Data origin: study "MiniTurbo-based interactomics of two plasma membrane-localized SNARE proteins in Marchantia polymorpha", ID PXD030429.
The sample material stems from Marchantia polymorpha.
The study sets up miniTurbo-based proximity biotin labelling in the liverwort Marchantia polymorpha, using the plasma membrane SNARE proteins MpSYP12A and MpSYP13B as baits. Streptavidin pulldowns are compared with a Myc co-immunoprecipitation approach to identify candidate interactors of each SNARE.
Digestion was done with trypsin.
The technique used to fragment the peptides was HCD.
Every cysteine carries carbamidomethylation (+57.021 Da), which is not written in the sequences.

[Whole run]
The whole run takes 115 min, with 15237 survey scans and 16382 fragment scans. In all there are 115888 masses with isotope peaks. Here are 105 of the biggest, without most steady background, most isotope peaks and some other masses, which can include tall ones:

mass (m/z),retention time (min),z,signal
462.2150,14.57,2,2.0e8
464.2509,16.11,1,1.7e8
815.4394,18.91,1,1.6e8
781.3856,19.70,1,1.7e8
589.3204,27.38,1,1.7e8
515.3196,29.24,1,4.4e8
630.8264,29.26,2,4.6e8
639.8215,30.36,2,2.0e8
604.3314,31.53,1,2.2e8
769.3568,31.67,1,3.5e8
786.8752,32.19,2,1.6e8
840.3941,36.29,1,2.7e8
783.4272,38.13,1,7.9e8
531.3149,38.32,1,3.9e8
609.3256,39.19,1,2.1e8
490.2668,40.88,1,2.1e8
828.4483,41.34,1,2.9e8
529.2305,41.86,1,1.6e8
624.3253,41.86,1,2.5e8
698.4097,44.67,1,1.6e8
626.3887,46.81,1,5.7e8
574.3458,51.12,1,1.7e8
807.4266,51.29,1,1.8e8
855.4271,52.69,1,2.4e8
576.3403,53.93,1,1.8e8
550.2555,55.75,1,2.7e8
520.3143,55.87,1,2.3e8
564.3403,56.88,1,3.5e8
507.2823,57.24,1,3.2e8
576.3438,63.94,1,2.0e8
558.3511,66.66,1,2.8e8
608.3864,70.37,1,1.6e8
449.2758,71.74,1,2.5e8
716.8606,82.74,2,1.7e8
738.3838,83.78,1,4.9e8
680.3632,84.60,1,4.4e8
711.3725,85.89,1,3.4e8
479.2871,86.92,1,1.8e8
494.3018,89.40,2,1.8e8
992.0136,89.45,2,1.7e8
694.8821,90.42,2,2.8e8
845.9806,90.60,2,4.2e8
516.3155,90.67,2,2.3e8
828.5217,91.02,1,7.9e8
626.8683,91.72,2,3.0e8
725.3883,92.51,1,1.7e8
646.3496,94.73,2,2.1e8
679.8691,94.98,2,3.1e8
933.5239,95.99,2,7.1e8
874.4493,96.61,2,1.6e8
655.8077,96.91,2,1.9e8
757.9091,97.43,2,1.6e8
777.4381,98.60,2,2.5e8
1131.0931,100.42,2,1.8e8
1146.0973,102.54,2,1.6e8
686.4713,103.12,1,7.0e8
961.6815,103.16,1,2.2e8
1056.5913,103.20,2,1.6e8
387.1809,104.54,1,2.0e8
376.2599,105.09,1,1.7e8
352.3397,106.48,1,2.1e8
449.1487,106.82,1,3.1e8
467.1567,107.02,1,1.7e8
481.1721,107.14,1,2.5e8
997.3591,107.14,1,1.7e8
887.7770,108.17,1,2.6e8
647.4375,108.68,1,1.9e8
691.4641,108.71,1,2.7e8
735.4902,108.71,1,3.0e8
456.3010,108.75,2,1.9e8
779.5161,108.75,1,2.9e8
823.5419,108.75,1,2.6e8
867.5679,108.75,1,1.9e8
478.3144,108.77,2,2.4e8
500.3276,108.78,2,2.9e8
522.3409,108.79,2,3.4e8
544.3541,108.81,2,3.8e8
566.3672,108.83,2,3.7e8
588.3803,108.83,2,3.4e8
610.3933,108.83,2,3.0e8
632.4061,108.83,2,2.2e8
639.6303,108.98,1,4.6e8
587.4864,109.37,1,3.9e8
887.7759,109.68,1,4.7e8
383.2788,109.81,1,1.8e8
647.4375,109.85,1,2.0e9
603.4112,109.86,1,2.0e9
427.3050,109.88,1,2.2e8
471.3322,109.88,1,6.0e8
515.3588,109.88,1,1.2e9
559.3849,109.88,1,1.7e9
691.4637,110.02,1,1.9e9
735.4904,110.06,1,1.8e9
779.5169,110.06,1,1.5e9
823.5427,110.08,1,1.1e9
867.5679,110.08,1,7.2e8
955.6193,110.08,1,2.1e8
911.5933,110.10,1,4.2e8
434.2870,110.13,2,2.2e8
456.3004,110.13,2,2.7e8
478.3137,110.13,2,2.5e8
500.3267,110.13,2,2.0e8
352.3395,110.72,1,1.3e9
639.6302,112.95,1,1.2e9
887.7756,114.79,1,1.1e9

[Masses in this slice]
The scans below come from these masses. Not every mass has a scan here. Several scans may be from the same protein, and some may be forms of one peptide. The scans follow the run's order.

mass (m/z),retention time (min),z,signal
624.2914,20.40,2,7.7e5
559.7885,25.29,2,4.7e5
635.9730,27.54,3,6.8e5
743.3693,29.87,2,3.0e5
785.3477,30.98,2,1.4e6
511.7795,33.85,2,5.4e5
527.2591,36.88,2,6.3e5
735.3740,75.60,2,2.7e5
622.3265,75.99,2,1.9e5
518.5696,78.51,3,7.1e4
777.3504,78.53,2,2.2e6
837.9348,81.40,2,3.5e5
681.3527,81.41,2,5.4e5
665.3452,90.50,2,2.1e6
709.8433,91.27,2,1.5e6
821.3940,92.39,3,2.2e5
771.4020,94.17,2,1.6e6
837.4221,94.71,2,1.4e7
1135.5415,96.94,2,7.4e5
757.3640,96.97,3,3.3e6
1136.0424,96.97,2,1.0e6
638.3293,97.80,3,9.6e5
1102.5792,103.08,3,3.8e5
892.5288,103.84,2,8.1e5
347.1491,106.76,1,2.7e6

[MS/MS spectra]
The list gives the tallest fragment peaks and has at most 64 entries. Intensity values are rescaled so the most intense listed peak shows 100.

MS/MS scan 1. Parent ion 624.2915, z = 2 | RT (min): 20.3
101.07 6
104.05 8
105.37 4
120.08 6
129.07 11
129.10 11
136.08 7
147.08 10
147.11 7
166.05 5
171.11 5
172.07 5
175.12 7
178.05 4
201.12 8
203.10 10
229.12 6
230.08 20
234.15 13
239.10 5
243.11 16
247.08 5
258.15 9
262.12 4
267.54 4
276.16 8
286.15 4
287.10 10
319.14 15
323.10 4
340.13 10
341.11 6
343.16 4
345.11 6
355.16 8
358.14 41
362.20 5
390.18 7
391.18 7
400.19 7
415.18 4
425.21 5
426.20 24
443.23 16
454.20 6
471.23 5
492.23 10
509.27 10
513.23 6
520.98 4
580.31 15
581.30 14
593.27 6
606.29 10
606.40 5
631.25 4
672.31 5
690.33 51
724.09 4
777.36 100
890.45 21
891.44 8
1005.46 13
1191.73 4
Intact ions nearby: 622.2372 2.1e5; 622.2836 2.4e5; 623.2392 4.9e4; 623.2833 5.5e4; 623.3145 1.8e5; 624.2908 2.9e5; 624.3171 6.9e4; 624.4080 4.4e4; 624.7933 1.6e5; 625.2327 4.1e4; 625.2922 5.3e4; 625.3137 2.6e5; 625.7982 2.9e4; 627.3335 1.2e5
What each peak is:
147.11 y1
276.16 y2
391.18 y3
492.23 y4
593.27 y5
690.33 y6
777.36 y7
890.45 y8
129.07 b2
243.11 b3
358.14 b4
471.23 b5
129.10 y1-H2O
258.15 y2-H2O
340.13 b4-H2O
341.11 b4-NH3
454.20 b5-NH3
101.07 a2
443.23 a5
172.07 internal-GN
201.12 internal-IS
203.10 internal-TT
229.12 internal-DI
230.08 internal-ND
287.10 internal-GND
343.16 internal-NDI
400.19 internal-GNDI
415.18 internal-PTTD
Likeliest peptide: AGNDISPTTDEK
Estimated probability: 0.99
Source protein: BAT2 N-terminal domain-containing protein (AXG93_1487s1160, A0A176WN51)

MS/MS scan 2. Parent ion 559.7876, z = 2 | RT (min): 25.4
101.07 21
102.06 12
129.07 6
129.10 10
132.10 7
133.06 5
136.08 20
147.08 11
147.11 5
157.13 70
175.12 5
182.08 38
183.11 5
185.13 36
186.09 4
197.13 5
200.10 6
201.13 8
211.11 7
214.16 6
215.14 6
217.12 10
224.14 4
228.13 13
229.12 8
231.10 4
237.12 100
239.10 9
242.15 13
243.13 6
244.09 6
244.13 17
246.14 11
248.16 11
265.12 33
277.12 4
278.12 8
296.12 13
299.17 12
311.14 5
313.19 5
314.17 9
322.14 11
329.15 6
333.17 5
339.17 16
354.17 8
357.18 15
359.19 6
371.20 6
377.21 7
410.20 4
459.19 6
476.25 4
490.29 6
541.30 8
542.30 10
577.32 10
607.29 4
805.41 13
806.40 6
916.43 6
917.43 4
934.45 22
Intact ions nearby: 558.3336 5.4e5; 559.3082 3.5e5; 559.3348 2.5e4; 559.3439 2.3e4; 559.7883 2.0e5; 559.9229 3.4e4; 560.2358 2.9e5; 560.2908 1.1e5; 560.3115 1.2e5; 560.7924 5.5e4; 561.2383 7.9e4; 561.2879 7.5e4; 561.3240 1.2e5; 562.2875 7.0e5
What each peak is:
147.11 y1
248.16 y2
377.21 y3
490.29 y4
577.32 y5
805.41 y7
934.45 y8
185.13 b2
314.17 b3
129.10 y1-H2O
359.19 y3-H2O
916.43 y8-H2O
917.43 y8-NH3
410.20 b4-H2O
157.13 a2
339.17 internal-LEN-H2O
357.18 internal-LEN
102.06 E immonium
Likeliest peptide: ALENNSLETK
Estimated probability: 0.99
Source protein: BAT2 N-terminal domain-containing protein (AXG93_1487s1160, A0A176WN51)

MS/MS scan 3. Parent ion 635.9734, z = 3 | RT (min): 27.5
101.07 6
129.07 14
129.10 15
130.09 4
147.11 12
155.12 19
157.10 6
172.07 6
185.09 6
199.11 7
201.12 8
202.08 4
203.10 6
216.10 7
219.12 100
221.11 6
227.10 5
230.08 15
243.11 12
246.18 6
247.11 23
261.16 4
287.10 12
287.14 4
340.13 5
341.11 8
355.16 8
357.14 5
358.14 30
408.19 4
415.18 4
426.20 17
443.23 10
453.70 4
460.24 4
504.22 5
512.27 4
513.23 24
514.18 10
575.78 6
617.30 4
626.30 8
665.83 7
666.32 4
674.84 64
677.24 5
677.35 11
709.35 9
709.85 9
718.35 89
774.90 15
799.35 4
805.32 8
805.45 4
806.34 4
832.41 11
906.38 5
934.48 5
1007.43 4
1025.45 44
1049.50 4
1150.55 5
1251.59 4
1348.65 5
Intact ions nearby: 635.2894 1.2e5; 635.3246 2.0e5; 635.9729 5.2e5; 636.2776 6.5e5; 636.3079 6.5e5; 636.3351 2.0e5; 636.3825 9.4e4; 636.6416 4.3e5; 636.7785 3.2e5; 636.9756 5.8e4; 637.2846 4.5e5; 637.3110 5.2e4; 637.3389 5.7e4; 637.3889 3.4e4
Compared with scan 1, the neutral mass is about 658.33 Da heavier. Recurring here: scan 1's b2, b3, b4 and y1. Shifted by that mass: that scan's y2 to 934.48 (y8 here), y3 to 1049.50 (y9 here), y4 to 1150.55 (y10 here), y5 to 1251.59 (y11 here), y6 to 1348.65 (y12 here).
What each peak is:
147.11 y1
246.18 y2
677.35 y6
805.45 y7
934.48 y8
1049.50 y9
1150.55 y10
575.78 y10 2+
1251.59 y11
626.30 y11 2+
1348.65 y12
674.84 y12 2+
718.35 y13 2+
774.90 y14 2+
832.41 y15 2+
129.07 b2
243.11 b3
358.14 b4
129.10 y1-H2O
130.09 y1-NH3
617.30 y11-H2O 2+
665.83 y12-H2O 2+
666.32 y12-NH3 2+
709.35 y13-H2O 2+
709.85 y13-NH3 2+
340.13 b4-H2O
341.11 b4-NH3
101.07 a2
157.10 internal-SP-CO
172.07 internal-GN
185.09 internal-SP
199.11 internal-PT
201.12 internal-IS
202.08 internal-ND-CO
203.10 internal-TT
230.08 internal-ND
287.10 internal-GND
415.18 internal-PTTD
Likeliest peptide: AGNDISPTTDEKSSEQVK
Estimated probability: 0.99
Source protein: BAT2 N-terminal domain-containing protein (AXG93_1487s1160, A0A176WN51)

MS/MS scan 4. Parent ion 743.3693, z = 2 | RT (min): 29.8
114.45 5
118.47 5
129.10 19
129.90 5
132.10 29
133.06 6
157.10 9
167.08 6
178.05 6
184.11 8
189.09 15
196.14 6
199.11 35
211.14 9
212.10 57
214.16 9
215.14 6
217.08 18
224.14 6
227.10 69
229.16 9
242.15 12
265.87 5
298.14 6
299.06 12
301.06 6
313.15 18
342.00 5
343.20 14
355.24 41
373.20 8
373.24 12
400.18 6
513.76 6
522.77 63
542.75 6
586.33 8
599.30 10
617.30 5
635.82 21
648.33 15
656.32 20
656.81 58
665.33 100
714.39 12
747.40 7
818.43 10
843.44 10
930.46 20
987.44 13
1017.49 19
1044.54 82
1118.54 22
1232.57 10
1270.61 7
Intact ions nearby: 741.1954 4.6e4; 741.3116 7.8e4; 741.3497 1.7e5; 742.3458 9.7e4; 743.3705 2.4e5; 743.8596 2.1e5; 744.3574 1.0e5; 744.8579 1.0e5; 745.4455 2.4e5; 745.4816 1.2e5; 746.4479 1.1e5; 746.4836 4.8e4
What each peak is:
133.06 y1
343.20 y3
586.33 y5
714.39 y6
843.44 y7
930.46 y8
1017.49 y9
1118.54 y10
1232.57 y11
665.33 y12 2+
157.10 b2
987.44 b10
656.32 y12-H2O 2+
656.81 y12-NH3 2+
129.10 a2
313.15 internal-PNT
400.18 internal-PNTS
Likeliest peptide: GVPNTSSEQSRPIN
Estimated probability: 0.99
Source protein: BAT2 N-terminal domain-containing protein (AXG93_1487s1160, A0A176WN51)

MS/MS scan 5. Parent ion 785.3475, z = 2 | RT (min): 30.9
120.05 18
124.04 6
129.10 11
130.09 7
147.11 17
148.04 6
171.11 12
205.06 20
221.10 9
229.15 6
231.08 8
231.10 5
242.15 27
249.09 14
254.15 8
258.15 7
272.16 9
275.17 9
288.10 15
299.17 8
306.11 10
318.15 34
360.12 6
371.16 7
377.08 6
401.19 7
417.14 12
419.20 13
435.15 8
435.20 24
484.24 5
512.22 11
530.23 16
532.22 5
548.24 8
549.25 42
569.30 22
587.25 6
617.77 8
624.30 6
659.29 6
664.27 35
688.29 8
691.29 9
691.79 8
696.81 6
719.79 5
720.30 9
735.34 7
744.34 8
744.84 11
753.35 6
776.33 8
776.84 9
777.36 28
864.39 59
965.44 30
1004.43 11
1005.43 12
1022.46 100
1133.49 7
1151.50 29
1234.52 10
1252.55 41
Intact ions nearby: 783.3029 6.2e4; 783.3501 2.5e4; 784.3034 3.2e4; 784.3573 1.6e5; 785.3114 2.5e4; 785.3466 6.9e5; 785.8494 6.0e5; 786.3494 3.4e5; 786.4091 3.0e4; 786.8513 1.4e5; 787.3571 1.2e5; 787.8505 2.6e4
What each peak is:
147.11 y1
275.17 y2
435.20 y3
549.25 y4
664.27 y5
777.36 y6
864.39 y7
965.44 y8
1022.46 y9
1151.50 y10
1252.55 y11
171.11 b2
318.15 b3
419.20 b4
548.24 b5
129.10 y1-H2O
130.09 y1-NH3
258.15 y2-NH3
532.22 y4-NH3
1005.43 y9-NH3
1133.49 y10-H2O
1234.52 y11-H2O
617.77 y11-H2O 2+
691.29 y12-H2O 2+
691.79 y12-NH3 2+
719.79 y13-H2O 2+
720.30 y13-NH3 2+
254.15 b3-CH4SO
401.19 b4-H2O
484.24 b5-CH4SO
530.23 b5-H2O
587.25 b6-H2O
688.29 b7-H2O
753.35 prec-CH4SO 2+
776.84 prec-NH3 2+
205.06 internal-GM[+15.9949]
221.10 internal-M[+15.9949]T-CO
231.08 internal-M[+15.9949]T-H2O
231.10 internal-TE
249.09 internal-M[+15.9949]T
288.10 internal-GM[+15.9949]T-H2O
306.11 internal-GM[+15.9949]T
435.15 internal-GM[+15.9949]TE
Likeliest peptide: LGM[+15.9949]TEGTSLDNCQK
Estimated probability: 0.99
Source protein: EF-hand domain-containing protein (AXG93_436s1440, A0A176VCR4)

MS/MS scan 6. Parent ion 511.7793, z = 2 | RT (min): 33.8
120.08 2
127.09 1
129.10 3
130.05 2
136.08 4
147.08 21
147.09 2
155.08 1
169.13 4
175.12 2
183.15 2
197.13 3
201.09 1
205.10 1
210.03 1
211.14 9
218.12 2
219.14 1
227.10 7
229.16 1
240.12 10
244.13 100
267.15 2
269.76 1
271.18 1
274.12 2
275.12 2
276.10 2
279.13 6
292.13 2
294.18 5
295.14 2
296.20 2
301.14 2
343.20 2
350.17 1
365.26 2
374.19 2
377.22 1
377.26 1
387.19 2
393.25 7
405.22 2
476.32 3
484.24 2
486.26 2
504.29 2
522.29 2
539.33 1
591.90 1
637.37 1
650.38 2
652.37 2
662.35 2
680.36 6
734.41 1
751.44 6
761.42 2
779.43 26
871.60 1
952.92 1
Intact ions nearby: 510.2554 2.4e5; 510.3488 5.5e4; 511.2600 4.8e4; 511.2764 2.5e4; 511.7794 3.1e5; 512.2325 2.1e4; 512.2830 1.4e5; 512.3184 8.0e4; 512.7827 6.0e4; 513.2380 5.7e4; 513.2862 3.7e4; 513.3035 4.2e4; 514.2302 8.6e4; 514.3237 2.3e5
What each peak is:
147.08 y1
244.13 y2
343.20 y3
387.19 b3
484.24 b4
680.36 b6
779.43 b7
130.05 y1-NH3
227.10 y2-NH3
662.35 b6-H2O
761.42 b7-H2O
652.37 a6
751.44 a7
169.13 internal-PV-CO
197.13 internal-PV
294.18 internal-PPV
296.20 internal-PVV
393.25 internal-PPVV
Likeliest peptide: KEEPPVVPQ
Estimated probability: 0.99
Source protein: BAT2 N-terminal domain-containing protein (AXG93_1487s1160, A0A176WN51)

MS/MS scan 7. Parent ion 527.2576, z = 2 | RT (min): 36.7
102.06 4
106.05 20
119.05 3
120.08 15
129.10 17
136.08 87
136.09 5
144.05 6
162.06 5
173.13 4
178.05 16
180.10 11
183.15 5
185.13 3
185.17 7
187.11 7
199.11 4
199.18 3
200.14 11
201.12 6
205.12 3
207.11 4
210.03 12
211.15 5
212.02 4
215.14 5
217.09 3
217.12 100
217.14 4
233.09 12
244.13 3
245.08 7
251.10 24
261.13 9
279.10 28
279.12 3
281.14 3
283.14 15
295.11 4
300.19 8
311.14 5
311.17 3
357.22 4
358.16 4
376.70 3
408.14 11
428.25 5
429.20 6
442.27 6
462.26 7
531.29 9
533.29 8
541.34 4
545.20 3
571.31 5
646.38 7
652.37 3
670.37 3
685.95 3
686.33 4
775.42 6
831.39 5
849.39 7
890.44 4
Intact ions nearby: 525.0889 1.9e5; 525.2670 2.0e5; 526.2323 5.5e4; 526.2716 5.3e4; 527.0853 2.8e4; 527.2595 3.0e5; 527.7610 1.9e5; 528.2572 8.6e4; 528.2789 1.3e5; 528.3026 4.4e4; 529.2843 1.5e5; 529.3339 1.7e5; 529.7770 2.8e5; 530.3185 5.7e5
What each peak is: none
Likeliest peptide: none found

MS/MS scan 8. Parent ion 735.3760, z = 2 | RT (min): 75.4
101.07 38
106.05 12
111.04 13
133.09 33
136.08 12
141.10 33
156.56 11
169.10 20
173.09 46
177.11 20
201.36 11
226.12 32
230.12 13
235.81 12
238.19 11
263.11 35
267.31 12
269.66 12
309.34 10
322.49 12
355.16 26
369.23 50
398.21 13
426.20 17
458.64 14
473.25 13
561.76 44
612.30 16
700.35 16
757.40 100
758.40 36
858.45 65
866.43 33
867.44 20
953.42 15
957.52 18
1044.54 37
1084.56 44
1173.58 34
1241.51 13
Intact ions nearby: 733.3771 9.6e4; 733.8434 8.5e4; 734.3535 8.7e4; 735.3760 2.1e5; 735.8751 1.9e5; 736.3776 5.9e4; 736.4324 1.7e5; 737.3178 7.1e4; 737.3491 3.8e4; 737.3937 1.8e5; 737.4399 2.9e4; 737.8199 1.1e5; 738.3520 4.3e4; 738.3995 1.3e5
What each peak is:
369.23 y3
757.40 y6
858.45 y7
957.52 y8
1044.54 y9
1173.58 y10
169.10 b2
426.20 b4
612.30 b6
141.10 a2
398.21 a4
355.16 internal-PQE
101.07 Q immonium
136.08 Y immonium
Likeliest peptide: APQESVTPYQPPR
Estimated probability: 0.99
Source protein: BAT2 N-terminal domain-containing protein (AXG93_1487s1160, A0A176WN51)

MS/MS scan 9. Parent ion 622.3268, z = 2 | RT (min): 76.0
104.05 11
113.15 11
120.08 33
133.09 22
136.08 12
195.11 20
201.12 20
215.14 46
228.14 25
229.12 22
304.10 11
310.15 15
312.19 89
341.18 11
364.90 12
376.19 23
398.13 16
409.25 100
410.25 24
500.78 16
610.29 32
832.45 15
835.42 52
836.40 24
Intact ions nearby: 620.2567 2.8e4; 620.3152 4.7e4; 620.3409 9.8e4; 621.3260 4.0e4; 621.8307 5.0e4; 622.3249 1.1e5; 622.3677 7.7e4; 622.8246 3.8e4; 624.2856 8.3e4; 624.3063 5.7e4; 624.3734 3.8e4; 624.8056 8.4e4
What each peak is:
215.14 y2
312.19 y3
409.25 y4
310.15 b3
610.29 b6
835.42 b8
195.11 internal-PP
Likeliest peptide: TAHVNSPQPPPV
Estimated probability: 0.90
Source protein: BAT2 N-terminal domain-containing protein (AXG93_1487s1160, A0A176WN51)

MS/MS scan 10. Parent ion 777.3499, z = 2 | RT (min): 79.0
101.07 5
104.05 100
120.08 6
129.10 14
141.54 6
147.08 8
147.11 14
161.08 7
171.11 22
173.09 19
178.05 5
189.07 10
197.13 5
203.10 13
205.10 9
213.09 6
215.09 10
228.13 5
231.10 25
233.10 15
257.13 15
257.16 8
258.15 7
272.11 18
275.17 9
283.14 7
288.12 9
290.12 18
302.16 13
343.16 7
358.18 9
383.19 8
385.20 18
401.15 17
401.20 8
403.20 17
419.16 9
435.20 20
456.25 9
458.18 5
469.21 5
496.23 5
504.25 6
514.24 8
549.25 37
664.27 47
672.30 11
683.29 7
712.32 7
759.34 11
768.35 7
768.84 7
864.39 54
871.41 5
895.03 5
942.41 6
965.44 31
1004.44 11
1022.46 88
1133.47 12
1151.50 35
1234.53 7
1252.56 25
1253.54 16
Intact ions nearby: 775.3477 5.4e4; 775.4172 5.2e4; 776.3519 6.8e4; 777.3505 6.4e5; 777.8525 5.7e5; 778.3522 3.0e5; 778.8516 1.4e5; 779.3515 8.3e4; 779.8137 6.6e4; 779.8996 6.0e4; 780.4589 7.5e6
Against scan 5, this peptide measures about 16.00 Da lighter. Recurring here: that scan's y3, y4, y5, y7, y8, y9, y10 and y11. Shifted by that mass: scan 5's b3 to 302.16, b4 to 403.20.
What each peak is:
147.11 y1
275.17 y2
435.20 y3
549.25 y4
664.27 y5
864.39 y7
965.44 y8
1022.46 y9
1151.50 y10
1252.56 y11
171.11 b2
302.16 b3
403.20 b4
129.10 y1-H2O
257.16 y2-H2O
258.15 y2-NH3
1234.53 y11-H2O
683.29 y12-H2O 2+
385.20 b4-H2O
514.24 b5-H2O
672.30 b7-H2O
759.34 b8-H2O
768.35 prec-H2O 2+
768.84 prec-NH3 2+
161.08 internal-GM-CO
189.07 internal-GM
203.10 internal-TE-CO
205.10 internal-MT-CO
213.09 internal-TE-H2O
215.09 internal-MT-H2O
231.10 internal-TE
233.10 internal-MT
272.11 internal-GMT-H2O
288.12 internal-TEG
290.12 internal-GMT
343.16 internal-LDN
419.16 internal-GMTE
101.07 Q immonium
104.05 M immonium
Likeliest peptide: LGMTEGTSLDNCQK
Estimated probability: 0.99
Source protein: EF-hand domain-containing protein (AXG93_436s1440, A0A176VCR4)

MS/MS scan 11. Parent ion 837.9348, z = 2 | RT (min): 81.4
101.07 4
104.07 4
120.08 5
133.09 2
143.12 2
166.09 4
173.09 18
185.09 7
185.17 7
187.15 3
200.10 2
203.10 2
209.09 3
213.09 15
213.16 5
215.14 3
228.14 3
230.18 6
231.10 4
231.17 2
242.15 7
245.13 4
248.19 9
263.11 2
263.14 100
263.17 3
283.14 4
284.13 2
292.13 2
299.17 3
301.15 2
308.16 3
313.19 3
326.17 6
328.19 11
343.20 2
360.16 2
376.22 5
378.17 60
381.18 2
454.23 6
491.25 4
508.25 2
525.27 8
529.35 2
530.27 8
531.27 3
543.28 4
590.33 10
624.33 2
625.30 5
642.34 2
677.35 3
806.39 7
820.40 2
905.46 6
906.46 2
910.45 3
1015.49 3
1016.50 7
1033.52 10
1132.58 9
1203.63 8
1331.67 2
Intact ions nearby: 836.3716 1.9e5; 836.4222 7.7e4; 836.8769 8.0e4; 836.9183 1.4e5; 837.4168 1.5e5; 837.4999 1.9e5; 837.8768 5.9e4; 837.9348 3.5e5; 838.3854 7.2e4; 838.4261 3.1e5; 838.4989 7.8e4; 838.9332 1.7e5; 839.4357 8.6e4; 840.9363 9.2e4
What each peak is:
376.22 y4
491.25 y5
590.33 y6
677.35 y7
806.39 y8
905.46 y9
1033.52 y10
1132.58 y11
1203.63 y12
1331.67 y13
231.10 b2
543.28 b5
642.34 b6
1015.49 y10-H2O
1016.50 y10-NH3
508.25 y10-H2O 2+
213.09 b2-H2O
326.17 b3-H2O
454.23 b4-H2O
525.27 b5-H2O
624.33 b6-H2O
203.10 a2
299.17 internal-QAV
313.19 internal-IQA
343.20 internal-TIQ
101.07 Q immonium
Likeliest peptide: ETIQAVQVESVDTGAK
Estimated probability: 0.99
Source protein: BAT2 N-terminal domain-containing protein (AXG93_1487s1160, A0A176WN51)

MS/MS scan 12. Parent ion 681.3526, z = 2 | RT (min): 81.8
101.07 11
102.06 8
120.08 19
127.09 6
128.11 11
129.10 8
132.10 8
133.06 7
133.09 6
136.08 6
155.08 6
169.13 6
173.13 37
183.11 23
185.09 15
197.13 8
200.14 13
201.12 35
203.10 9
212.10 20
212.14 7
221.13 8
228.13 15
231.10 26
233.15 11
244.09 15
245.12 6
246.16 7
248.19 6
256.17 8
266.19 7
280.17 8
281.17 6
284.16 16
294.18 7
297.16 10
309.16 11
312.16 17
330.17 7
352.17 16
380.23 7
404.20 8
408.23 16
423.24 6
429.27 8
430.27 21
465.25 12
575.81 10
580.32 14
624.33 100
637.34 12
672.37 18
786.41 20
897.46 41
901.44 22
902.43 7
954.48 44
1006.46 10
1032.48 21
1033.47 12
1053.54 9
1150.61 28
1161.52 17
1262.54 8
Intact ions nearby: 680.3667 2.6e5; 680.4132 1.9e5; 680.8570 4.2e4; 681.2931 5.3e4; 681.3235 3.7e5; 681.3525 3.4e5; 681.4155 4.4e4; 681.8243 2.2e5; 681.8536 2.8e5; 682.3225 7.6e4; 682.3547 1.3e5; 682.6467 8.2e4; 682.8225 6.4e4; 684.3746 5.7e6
What each peak is:
580.32 y6
637.34 y7
897.46 y9
954.48 y10
1053.54 y11
1150.61 y12
575.81 y12 2+
624.33 y13 2+
212.10 b3
309.16 b4
408.23 b5
465.25 b6
380.23 a5
294.18 internal-PPV
136.08 Y immonium
Likeliest peptide: GGPPVGPYGPPGPGR
Estimated probability: 0.99
Source protein: BAT2 N-terminal domain-containing protein (AXG93_1487s1160, A0A176WN51)

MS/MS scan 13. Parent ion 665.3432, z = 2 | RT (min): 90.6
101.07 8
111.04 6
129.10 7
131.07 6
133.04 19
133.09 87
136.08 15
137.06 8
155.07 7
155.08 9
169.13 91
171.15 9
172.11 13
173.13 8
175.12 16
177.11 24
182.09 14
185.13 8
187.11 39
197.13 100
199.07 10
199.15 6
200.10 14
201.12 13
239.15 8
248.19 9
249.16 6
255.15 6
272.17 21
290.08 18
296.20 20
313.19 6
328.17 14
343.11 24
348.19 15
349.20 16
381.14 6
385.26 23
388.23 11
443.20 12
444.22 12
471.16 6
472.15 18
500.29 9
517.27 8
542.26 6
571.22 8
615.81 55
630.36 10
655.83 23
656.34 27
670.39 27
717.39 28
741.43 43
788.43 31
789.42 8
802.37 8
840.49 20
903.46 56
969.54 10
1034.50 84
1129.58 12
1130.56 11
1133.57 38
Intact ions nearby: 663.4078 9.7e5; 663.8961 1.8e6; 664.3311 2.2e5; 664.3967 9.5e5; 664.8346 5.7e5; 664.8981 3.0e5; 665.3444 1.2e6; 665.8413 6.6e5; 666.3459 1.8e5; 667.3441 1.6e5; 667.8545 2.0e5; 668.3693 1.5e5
What each peak is:
175.12 y1
388.23 y3
517.27 y4
630.36 y5
717.39 y6
788.43 y7
903.46 y8
1034.50 y9
1133.57 y10
615.81 y11 2+
197.13 b2
296.20 b3
169.13 a2
656.34 prec-H2O 2+
173.13 internal-SL-CO
201.12 internal-SL
328.17 internal-PVM
443.20 internal-PVMD
Likeliest peptide: VPVMDASLEVNR
Estimated probability: 0.99
Source protein: BAT2 N-terminal domain-containing protein (AXG93_1487s1160, A0A176WN51)

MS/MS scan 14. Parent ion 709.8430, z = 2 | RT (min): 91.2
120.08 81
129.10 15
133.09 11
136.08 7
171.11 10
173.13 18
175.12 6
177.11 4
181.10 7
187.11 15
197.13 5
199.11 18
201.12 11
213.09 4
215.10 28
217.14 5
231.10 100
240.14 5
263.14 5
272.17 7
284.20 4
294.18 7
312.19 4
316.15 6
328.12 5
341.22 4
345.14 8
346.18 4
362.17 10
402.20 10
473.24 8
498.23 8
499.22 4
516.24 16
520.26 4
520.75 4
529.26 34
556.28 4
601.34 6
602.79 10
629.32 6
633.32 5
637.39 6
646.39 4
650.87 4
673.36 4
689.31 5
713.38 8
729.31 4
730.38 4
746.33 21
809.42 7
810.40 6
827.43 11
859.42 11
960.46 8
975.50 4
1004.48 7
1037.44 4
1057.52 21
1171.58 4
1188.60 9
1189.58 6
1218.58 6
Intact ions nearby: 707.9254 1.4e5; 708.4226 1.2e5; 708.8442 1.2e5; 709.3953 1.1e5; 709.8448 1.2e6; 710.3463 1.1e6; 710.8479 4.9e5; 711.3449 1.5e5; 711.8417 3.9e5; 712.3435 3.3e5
What each peak is:
231.10 y2
345.14 y3
473.24 y4
689.31 y6
746.33 y7
859.42 y8
960.46 y9
1057.52 y10
529.26 y10 2+
602.79 y11 2+
215.10 b2
362.17 b3
673.36 b6
730.38 b7
1188.60 b11
213.09 y2-H2O
328.12 y3-NH3
729.31 y7-NH3
520.26 y10-H2O 2+
520.75 y10-NH3 2+
1171.58 b11-NH3
187.11 a2
171.11 internal-LG
181.10 internal-PT-H2O
199.11 internal-PT
294.18 internal-PTL-H2O
312.19 internal-PTL
346.18 internal-FPT
402.20 internal-GSEK
120.08 F immonium
Likeliest peptide: VDFPTLGSEKNPD
Estimated probability: 0.99
Source protein: BAT2 N-terminal domain-containing protein (AXG93_1487s1160, A0A176WN51)

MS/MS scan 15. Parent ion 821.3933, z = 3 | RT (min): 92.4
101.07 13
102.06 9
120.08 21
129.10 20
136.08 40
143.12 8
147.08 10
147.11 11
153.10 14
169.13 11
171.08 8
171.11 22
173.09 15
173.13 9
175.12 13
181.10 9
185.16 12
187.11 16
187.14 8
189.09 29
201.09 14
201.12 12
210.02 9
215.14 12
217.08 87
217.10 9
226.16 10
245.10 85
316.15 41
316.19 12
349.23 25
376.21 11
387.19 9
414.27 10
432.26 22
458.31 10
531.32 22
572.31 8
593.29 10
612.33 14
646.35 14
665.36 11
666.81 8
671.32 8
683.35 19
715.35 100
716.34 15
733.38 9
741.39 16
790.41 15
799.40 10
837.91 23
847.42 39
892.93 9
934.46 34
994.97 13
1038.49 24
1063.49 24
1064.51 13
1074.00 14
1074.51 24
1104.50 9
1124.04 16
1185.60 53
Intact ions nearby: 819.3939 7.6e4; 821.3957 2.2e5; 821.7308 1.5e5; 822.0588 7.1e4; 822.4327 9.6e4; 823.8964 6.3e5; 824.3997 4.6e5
What each peak is:
175.12 y1
432.26 y4
531.32 y5
646.35 y6
733.38 y7
790.41 y8
847.42 y9
934.46 y10
1063.49 y11
837.91 y17 2+
994.97 y20 2+
1038.49 y21 2+
1074.00 y22 2+
217.08 b2
316.15 b3
387.19 b4
716.34 y15-H2O 2+
892.93 y18-H2O 2+
189.09 a2
612.33 internal-PKDTGI
101.07 Q immonium
102.06 E immonium
1074.51 y22 2+ 13C
Likeliest peptide: SEVASGEQPKDTGIESGGSDVGSLR
Estimated probability: 0.99
Source protein: BAT2 N-terminal domain-containing protein (AXG93_1487s1160, A0A176WN51)

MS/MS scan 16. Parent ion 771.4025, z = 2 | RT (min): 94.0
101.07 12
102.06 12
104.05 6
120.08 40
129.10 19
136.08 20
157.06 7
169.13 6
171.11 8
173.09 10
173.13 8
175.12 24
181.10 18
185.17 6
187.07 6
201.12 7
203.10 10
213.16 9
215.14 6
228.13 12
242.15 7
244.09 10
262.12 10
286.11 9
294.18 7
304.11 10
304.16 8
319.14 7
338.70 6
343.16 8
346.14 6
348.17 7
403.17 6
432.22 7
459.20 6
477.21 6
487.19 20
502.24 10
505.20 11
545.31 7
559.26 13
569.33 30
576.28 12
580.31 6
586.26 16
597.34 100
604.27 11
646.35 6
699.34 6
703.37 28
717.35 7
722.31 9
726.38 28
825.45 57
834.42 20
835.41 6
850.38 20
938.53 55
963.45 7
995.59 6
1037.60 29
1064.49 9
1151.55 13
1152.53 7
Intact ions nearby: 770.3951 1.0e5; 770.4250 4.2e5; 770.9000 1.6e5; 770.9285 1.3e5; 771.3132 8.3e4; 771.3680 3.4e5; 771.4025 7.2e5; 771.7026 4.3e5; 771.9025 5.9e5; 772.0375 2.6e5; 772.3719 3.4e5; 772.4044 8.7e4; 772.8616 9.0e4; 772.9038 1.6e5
What each peak is:
175.12 y1
304.16 y2
597.34 y5
726.38 y6
825.45 y7
938.53 y8
1037.60 y9
262.12 b3
319.14 b4
505.20 b6
604.27 b7
717.35 b8
580.31 y5-NH3
487.19 b6-H2O
586.26 b7-H2O
699.34 b8-H2O
477.21 a6
576.28 a7
185.17 internal-VI-CO
187.07 internal-GE
213.16 internal-VI
244.09 internal-GGE
294.18 internal-PPV
343.16 internal-GGEV
102.06 E immonium
120.08 F immonium
Likeliest peptide: GGFGGEVIVEPPVER
Estimated probability: 0.99
Source protein: BAT2 N-terminal domain-containing protein (AXG93_1487s1160, A0A176WN51)
Looks chimeric with: M[+15.9949]PSAVGYQPTLSTEMGTLQER [z=3] - b4 403.17, y3 432.22, b5 502.24, y4 545.31, b6 559.26, y5 646.35, y6 703.37, y7 834.42, b8 850.38

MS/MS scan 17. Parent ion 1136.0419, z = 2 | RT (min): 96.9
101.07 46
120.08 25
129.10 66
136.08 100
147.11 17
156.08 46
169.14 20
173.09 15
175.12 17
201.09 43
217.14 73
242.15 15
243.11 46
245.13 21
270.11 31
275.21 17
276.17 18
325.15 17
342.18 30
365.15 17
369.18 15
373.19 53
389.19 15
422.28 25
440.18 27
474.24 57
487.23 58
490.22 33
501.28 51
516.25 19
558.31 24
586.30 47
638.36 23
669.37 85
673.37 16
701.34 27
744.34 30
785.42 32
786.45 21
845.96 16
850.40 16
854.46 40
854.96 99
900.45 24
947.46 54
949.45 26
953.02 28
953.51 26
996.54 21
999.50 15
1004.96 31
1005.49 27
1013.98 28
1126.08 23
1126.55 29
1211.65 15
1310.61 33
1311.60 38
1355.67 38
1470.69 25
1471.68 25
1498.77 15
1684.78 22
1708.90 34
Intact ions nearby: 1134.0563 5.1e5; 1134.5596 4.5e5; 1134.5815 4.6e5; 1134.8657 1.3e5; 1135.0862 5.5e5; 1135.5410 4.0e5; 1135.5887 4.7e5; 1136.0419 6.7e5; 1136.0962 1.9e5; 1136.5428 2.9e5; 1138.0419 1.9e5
What each peak is:
147.11 y1
275.21 y2
422.28 y3
638.36 y5
785.42 y6
900.45 y7
999.50 y8
1355.67 y12
1470.69 y13
1684.78 y15
949.45 y17 2+
245.13 b2
373.19 b3
487.23 b4
586.30 b5
701.34 b6
129.10 y1-H2O
1004.96 y18-NH3 2+
217.14 a2
558.31 a5
1126.55 prec-H2O 2+
101.07 Q immonium
120.08 F immonium
1471.68 y13 13C
Likeliest peptide: MIQNVDVDGNGQVDFSEFKK via the M+1 peak
Estimated probability: 0.99
Source protein: EF-hand domain-containing protein (AXG93_436s1440, A0A176VCR4)

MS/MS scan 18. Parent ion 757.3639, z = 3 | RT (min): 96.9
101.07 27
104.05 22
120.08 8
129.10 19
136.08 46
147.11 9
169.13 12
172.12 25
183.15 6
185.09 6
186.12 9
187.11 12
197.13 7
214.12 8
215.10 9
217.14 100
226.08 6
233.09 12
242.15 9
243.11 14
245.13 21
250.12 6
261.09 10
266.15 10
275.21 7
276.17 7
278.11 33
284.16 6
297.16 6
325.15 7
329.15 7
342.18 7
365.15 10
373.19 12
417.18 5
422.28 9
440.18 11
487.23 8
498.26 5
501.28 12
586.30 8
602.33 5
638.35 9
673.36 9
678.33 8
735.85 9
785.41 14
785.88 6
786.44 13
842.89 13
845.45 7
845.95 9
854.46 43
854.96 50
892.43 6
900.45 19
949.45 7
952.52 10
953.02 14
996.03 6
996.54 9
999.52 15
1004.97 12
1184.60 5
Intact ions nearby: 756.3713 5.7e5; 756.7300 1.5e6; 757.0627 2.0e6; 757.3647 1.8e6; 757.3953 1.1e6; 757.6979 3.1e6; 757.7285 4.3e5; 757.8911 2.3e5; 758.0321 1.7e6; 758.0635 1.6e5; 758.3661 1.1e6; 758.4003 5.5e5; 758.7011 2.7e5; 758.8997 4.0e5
What each peak is:
147.11 y1
275.21 y2
422.28 y3
638.35 y5
785.41 y6
900.45 y7
999.52 y8
1184.60 y10
678.33 y12 2+
735.85 y13 2+
842.89 y15 2+
892.43 y16 2+
949.45 y17 2+
245.13 b2
373.19 b3
487.23 b4
586.30 b5
129.10 y1-H2O
1004.97 y18-NH3 2+
217.14 a2
329.15 internal-NVD
342.18 internal-QNV
101.07 Q immonium
104.05 M immonium
120.08 F immonium
Likeliest peptide: MIQNVDVDGNGQVDFSEFKK
Estimated probability: 0.99
Source protein: EF-hand domain-containing protein (AXG93_436s1440, A0A176VCR4)
Looks chimeric with: YNSPVPITADHTSVLATPQTR [z=3] - b2 278.11, b3 365.15, y4 501.28, y5 602.33, y6 673.36

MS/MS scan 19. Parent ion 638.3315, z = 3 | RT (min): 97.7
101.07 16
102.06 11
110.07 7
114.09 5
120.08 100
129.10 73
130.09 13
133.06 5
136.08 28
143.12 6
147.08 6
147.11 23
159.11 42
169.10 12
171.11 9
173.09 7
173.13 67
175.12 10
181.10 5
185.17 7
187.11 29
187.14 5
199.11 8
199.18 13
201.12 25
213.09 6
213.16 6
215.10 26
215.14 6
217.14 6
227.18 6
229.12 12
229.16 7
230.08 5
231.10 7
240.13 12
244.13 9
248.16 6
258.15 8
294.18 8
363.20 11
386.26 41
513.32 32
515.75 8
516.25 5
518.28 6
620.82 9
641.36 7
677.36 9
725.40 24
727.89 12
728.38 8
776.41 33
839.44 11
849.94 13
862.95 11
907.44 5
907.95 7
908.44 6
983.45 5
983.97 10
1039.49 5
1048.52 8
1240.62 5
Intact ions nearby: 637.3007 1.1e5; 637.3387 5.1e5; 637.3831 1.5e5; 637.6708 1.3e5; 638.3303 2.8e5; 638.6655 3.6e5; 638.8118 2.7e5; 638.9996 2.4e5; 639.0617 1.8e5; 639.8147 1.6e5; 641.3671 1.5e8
Relative to scan 14, the neutral mass is about 494.30 Da heavier. Shared peaks include scan 14's b2. Shifted by that mass, divided by the ion's charge: that scan's y2 to 725.40 (y6 here), y3 to 839.44 (y7 here), y7 to 1240.62 (y11 here), y10 2+ to 776.41 (y14 2+ here), y11 2+ to 849.94 (y15 2+ here).
What each peak is:
147.08 y1
244.13 y2
513.32 y4
725.40 y6
363.20 y6 2+
839.44 y7
1240.62 y11
620.82 y11 2+
677.36 y12 2+
727.89 y13 2+
776.41 y14 2+
849.94 y15 2+
215.10 b2
187.11 a2
240.13 internal-LGS-H2O
258.15 internal-LGS
101.07 Q immonium
102.06 E immonium
120.08 F immonium
Likeliest peptide: VDFPTLGSEKNPDLRPQ
Estimated probability: 0.99
Source protein: BAT2 N-terminal domain-containing protein (AXG93_1487s1160, A0A176WN51)

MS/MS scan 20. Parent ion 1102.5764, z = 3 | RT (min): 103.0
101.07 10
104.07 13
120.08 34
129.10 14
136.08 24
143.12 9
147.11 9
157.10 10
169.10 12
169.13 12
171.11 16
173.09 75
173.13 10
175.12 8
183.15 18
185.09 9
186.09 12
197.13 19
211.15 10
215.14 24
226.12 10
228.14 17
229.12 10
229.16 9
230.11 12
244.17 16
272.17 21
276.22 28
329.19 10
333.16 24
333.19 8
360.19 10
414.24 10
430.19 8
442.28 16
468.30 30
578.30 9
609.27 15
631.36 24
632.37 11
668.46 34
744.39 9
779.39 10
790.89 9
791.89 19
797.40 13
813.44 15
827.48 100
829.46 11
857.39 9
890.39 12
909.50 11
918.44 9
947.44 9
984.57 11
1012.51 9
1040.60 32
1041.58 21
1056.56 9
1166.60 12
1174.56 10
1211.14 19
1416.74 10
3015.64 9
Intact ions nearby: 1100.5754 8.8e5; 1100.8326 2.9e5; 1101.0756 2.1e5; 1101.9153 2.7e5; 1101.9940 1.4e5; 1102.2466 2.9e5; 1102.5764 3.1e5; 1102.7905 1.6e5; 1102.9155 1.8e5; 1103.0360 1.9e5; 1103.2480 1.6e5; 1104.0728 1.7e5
What each peak is:
175.12 y1
272.17 y2
468.30 y4
631.36 y5
827.48 y7
414.24 y7 2+
1040.60 y10
186.09 b2
333.16 b3
609.27 b5
226.12 internal-PAG
360.19 internal-PVY
101.07 Q immonium
120.08 F immonium
136.08 Y immonium
Likeliest peptide: ANFFEPAGLETLDVGNVLTQFGGVPVYPVPR via the M+2 peak
Estimated probability: 0.90
Source protein: Transducin/WD40 repeat-like superfamily protein (Mp_6g18150, A0AAF6BT99)

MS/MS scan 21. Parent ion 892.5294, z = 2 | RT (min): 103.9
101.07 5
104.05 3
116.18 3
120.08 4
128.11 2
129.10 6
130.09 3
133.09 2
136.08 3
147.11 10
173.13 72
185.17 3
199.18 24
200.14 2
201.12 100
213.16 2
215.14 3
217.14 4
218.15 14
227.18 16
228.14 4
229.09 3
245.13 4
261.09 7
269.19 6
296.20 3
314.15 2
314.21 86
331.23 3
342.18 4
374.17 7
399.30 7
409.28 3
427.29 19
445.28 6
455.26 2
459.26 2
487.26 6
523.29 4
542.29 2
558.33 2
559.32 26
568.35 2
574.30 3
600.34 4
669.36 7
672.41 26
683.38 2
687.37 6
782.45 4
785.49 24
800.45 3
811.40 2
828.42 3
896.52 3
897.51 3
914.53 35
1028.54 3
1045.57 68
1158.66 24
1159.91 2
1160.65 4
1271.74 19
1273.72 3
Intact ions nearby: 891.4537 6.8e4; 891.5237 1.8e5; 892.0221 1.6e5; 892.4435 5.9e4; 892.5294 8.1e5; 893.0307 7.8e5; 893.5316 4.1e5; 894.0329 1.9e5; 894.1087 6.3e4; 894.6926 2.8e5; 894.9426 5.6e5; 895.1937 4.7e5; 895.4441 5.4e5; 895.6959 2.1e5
What each peak is: none
Likeliest peptide: unidentified

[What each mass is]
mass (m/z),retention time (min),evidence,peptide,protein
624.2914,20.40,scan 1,AGNDISPTTDEK,BAT2 N-terminal domain-containing protein (A0A176WN51)
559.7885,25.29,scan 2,ALENNSLETK,BAT2 N-terminal domain-containing protein (A0A176WN51)
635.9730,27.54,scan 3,AGNDISPTTDEKSSEQVK,BAT2 N-terminal domain-containing protein (A0A176WN51)
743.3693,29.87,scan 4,GVPNTSSEQSRPIN,BAT2 N-terminal domain-containing protein (A0A176WN51)
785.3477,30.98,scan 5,LGM[+15.9949]TEGTSLDNCQK,EF-hand domain-containing protein (A0A176VCR4)
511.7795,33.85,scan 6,KEEPPVVPQ,BAT2 N-terminal domain-containing protein (A0A176WN51)
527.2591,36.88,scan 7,not assigned,-
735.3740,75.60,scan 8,APQESVTPYQPPR,BAT2 N-terminal domain-containing protein (A0A176WN51)
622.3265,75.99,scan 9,TAHVNSPQPPPV,BAT2 N-terminal domain-containing protein (A0A176WN51)
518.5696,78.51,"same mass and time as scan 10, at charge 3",LGMTEGTSLDNCQK,EF-hand domain-containing protein (A0A176VCR4)
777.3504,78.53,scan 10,LGMTEGTSLDNCQK,EF-hand domain-containing protein (A0A176VCR4)
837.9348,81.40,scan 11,ETIQAVQVESVDTGAK,BAT2 N-terminal domain-containing protein (A0A176WN51)
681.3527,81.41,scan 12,GGPPVGPYGPPGPGR,BAT2 N-terminal domain-containing protein (A0A176WN51)
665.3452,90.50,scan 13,VPVMDASLEVNR,BAT2 N-terminal domain-containing protein (A0A176WN51)
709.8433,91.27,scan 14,VDFPTLGSEKNPD,BAT2 N-terminal domain-containing protein (A0A176WN51)
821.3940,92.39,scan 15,SEVASGEQPKDTGIESGGSDVGSLR,BAT2 N-terminal domain-containing protein (A0A176WN51)
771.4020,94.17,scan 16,GGFGGEVIVEPPVER,BAT2 N-terminal domain-containing protein (A0A176WN51)
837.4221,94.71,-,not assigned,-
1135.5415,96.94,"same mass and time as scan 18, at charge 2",MIQNVDVDGNGQVDFSEFKK,EF-hand domain-containing protein (A0A176VCR4)
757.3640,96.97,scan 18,MIQNVDVDGNGQVDFSEFKK,EF-hand domain-containing protein (A0A176VCR4)
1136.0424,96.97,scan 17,MIQNVDVDGNGQVDFSEFKK via the M+1 peak,EF-hand domain-containing protein (A0A176VCR4)
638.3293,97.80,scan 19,VDFPTLGSEKNPDLRPQ,BAT2 N-terminal domain-containing protein (A0A176WN51)
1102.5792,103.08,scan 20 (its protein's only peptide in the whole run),ANFFEPAGLETLDVGNVLTQFGGVPVYPVPR via the M+2 peak,Transducin/WD40 repeat-like superfamily protein (A0AAF6BT99) (rests on one peptide)
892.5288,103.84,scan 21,not assigned,-
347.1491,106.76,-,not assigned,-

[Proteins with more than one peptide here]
- Scans 1, 2, 3, 4, 6, 8, 9, 11, 12, 13, 14, 15, 16 and 19: 14 peptides of BAT2 N-terminal domain-containing protein (AXG93_1487s1160, A0A176WN51). These scans cover residues 222-238, 354-368, 642-659, 722-731, 927-938, 1359-1383, 1443-1466, 1561-1576, 1593-1606, 1640-1651 and 1659-1671 of its 2053 residues.
- Scans 5, 10, 17 and 18: 2 peptides of EF-hand domain-containing protein (AXG93_436s1440, A0A176VCR4). These scans cover residues 163-196 of its 205 residues.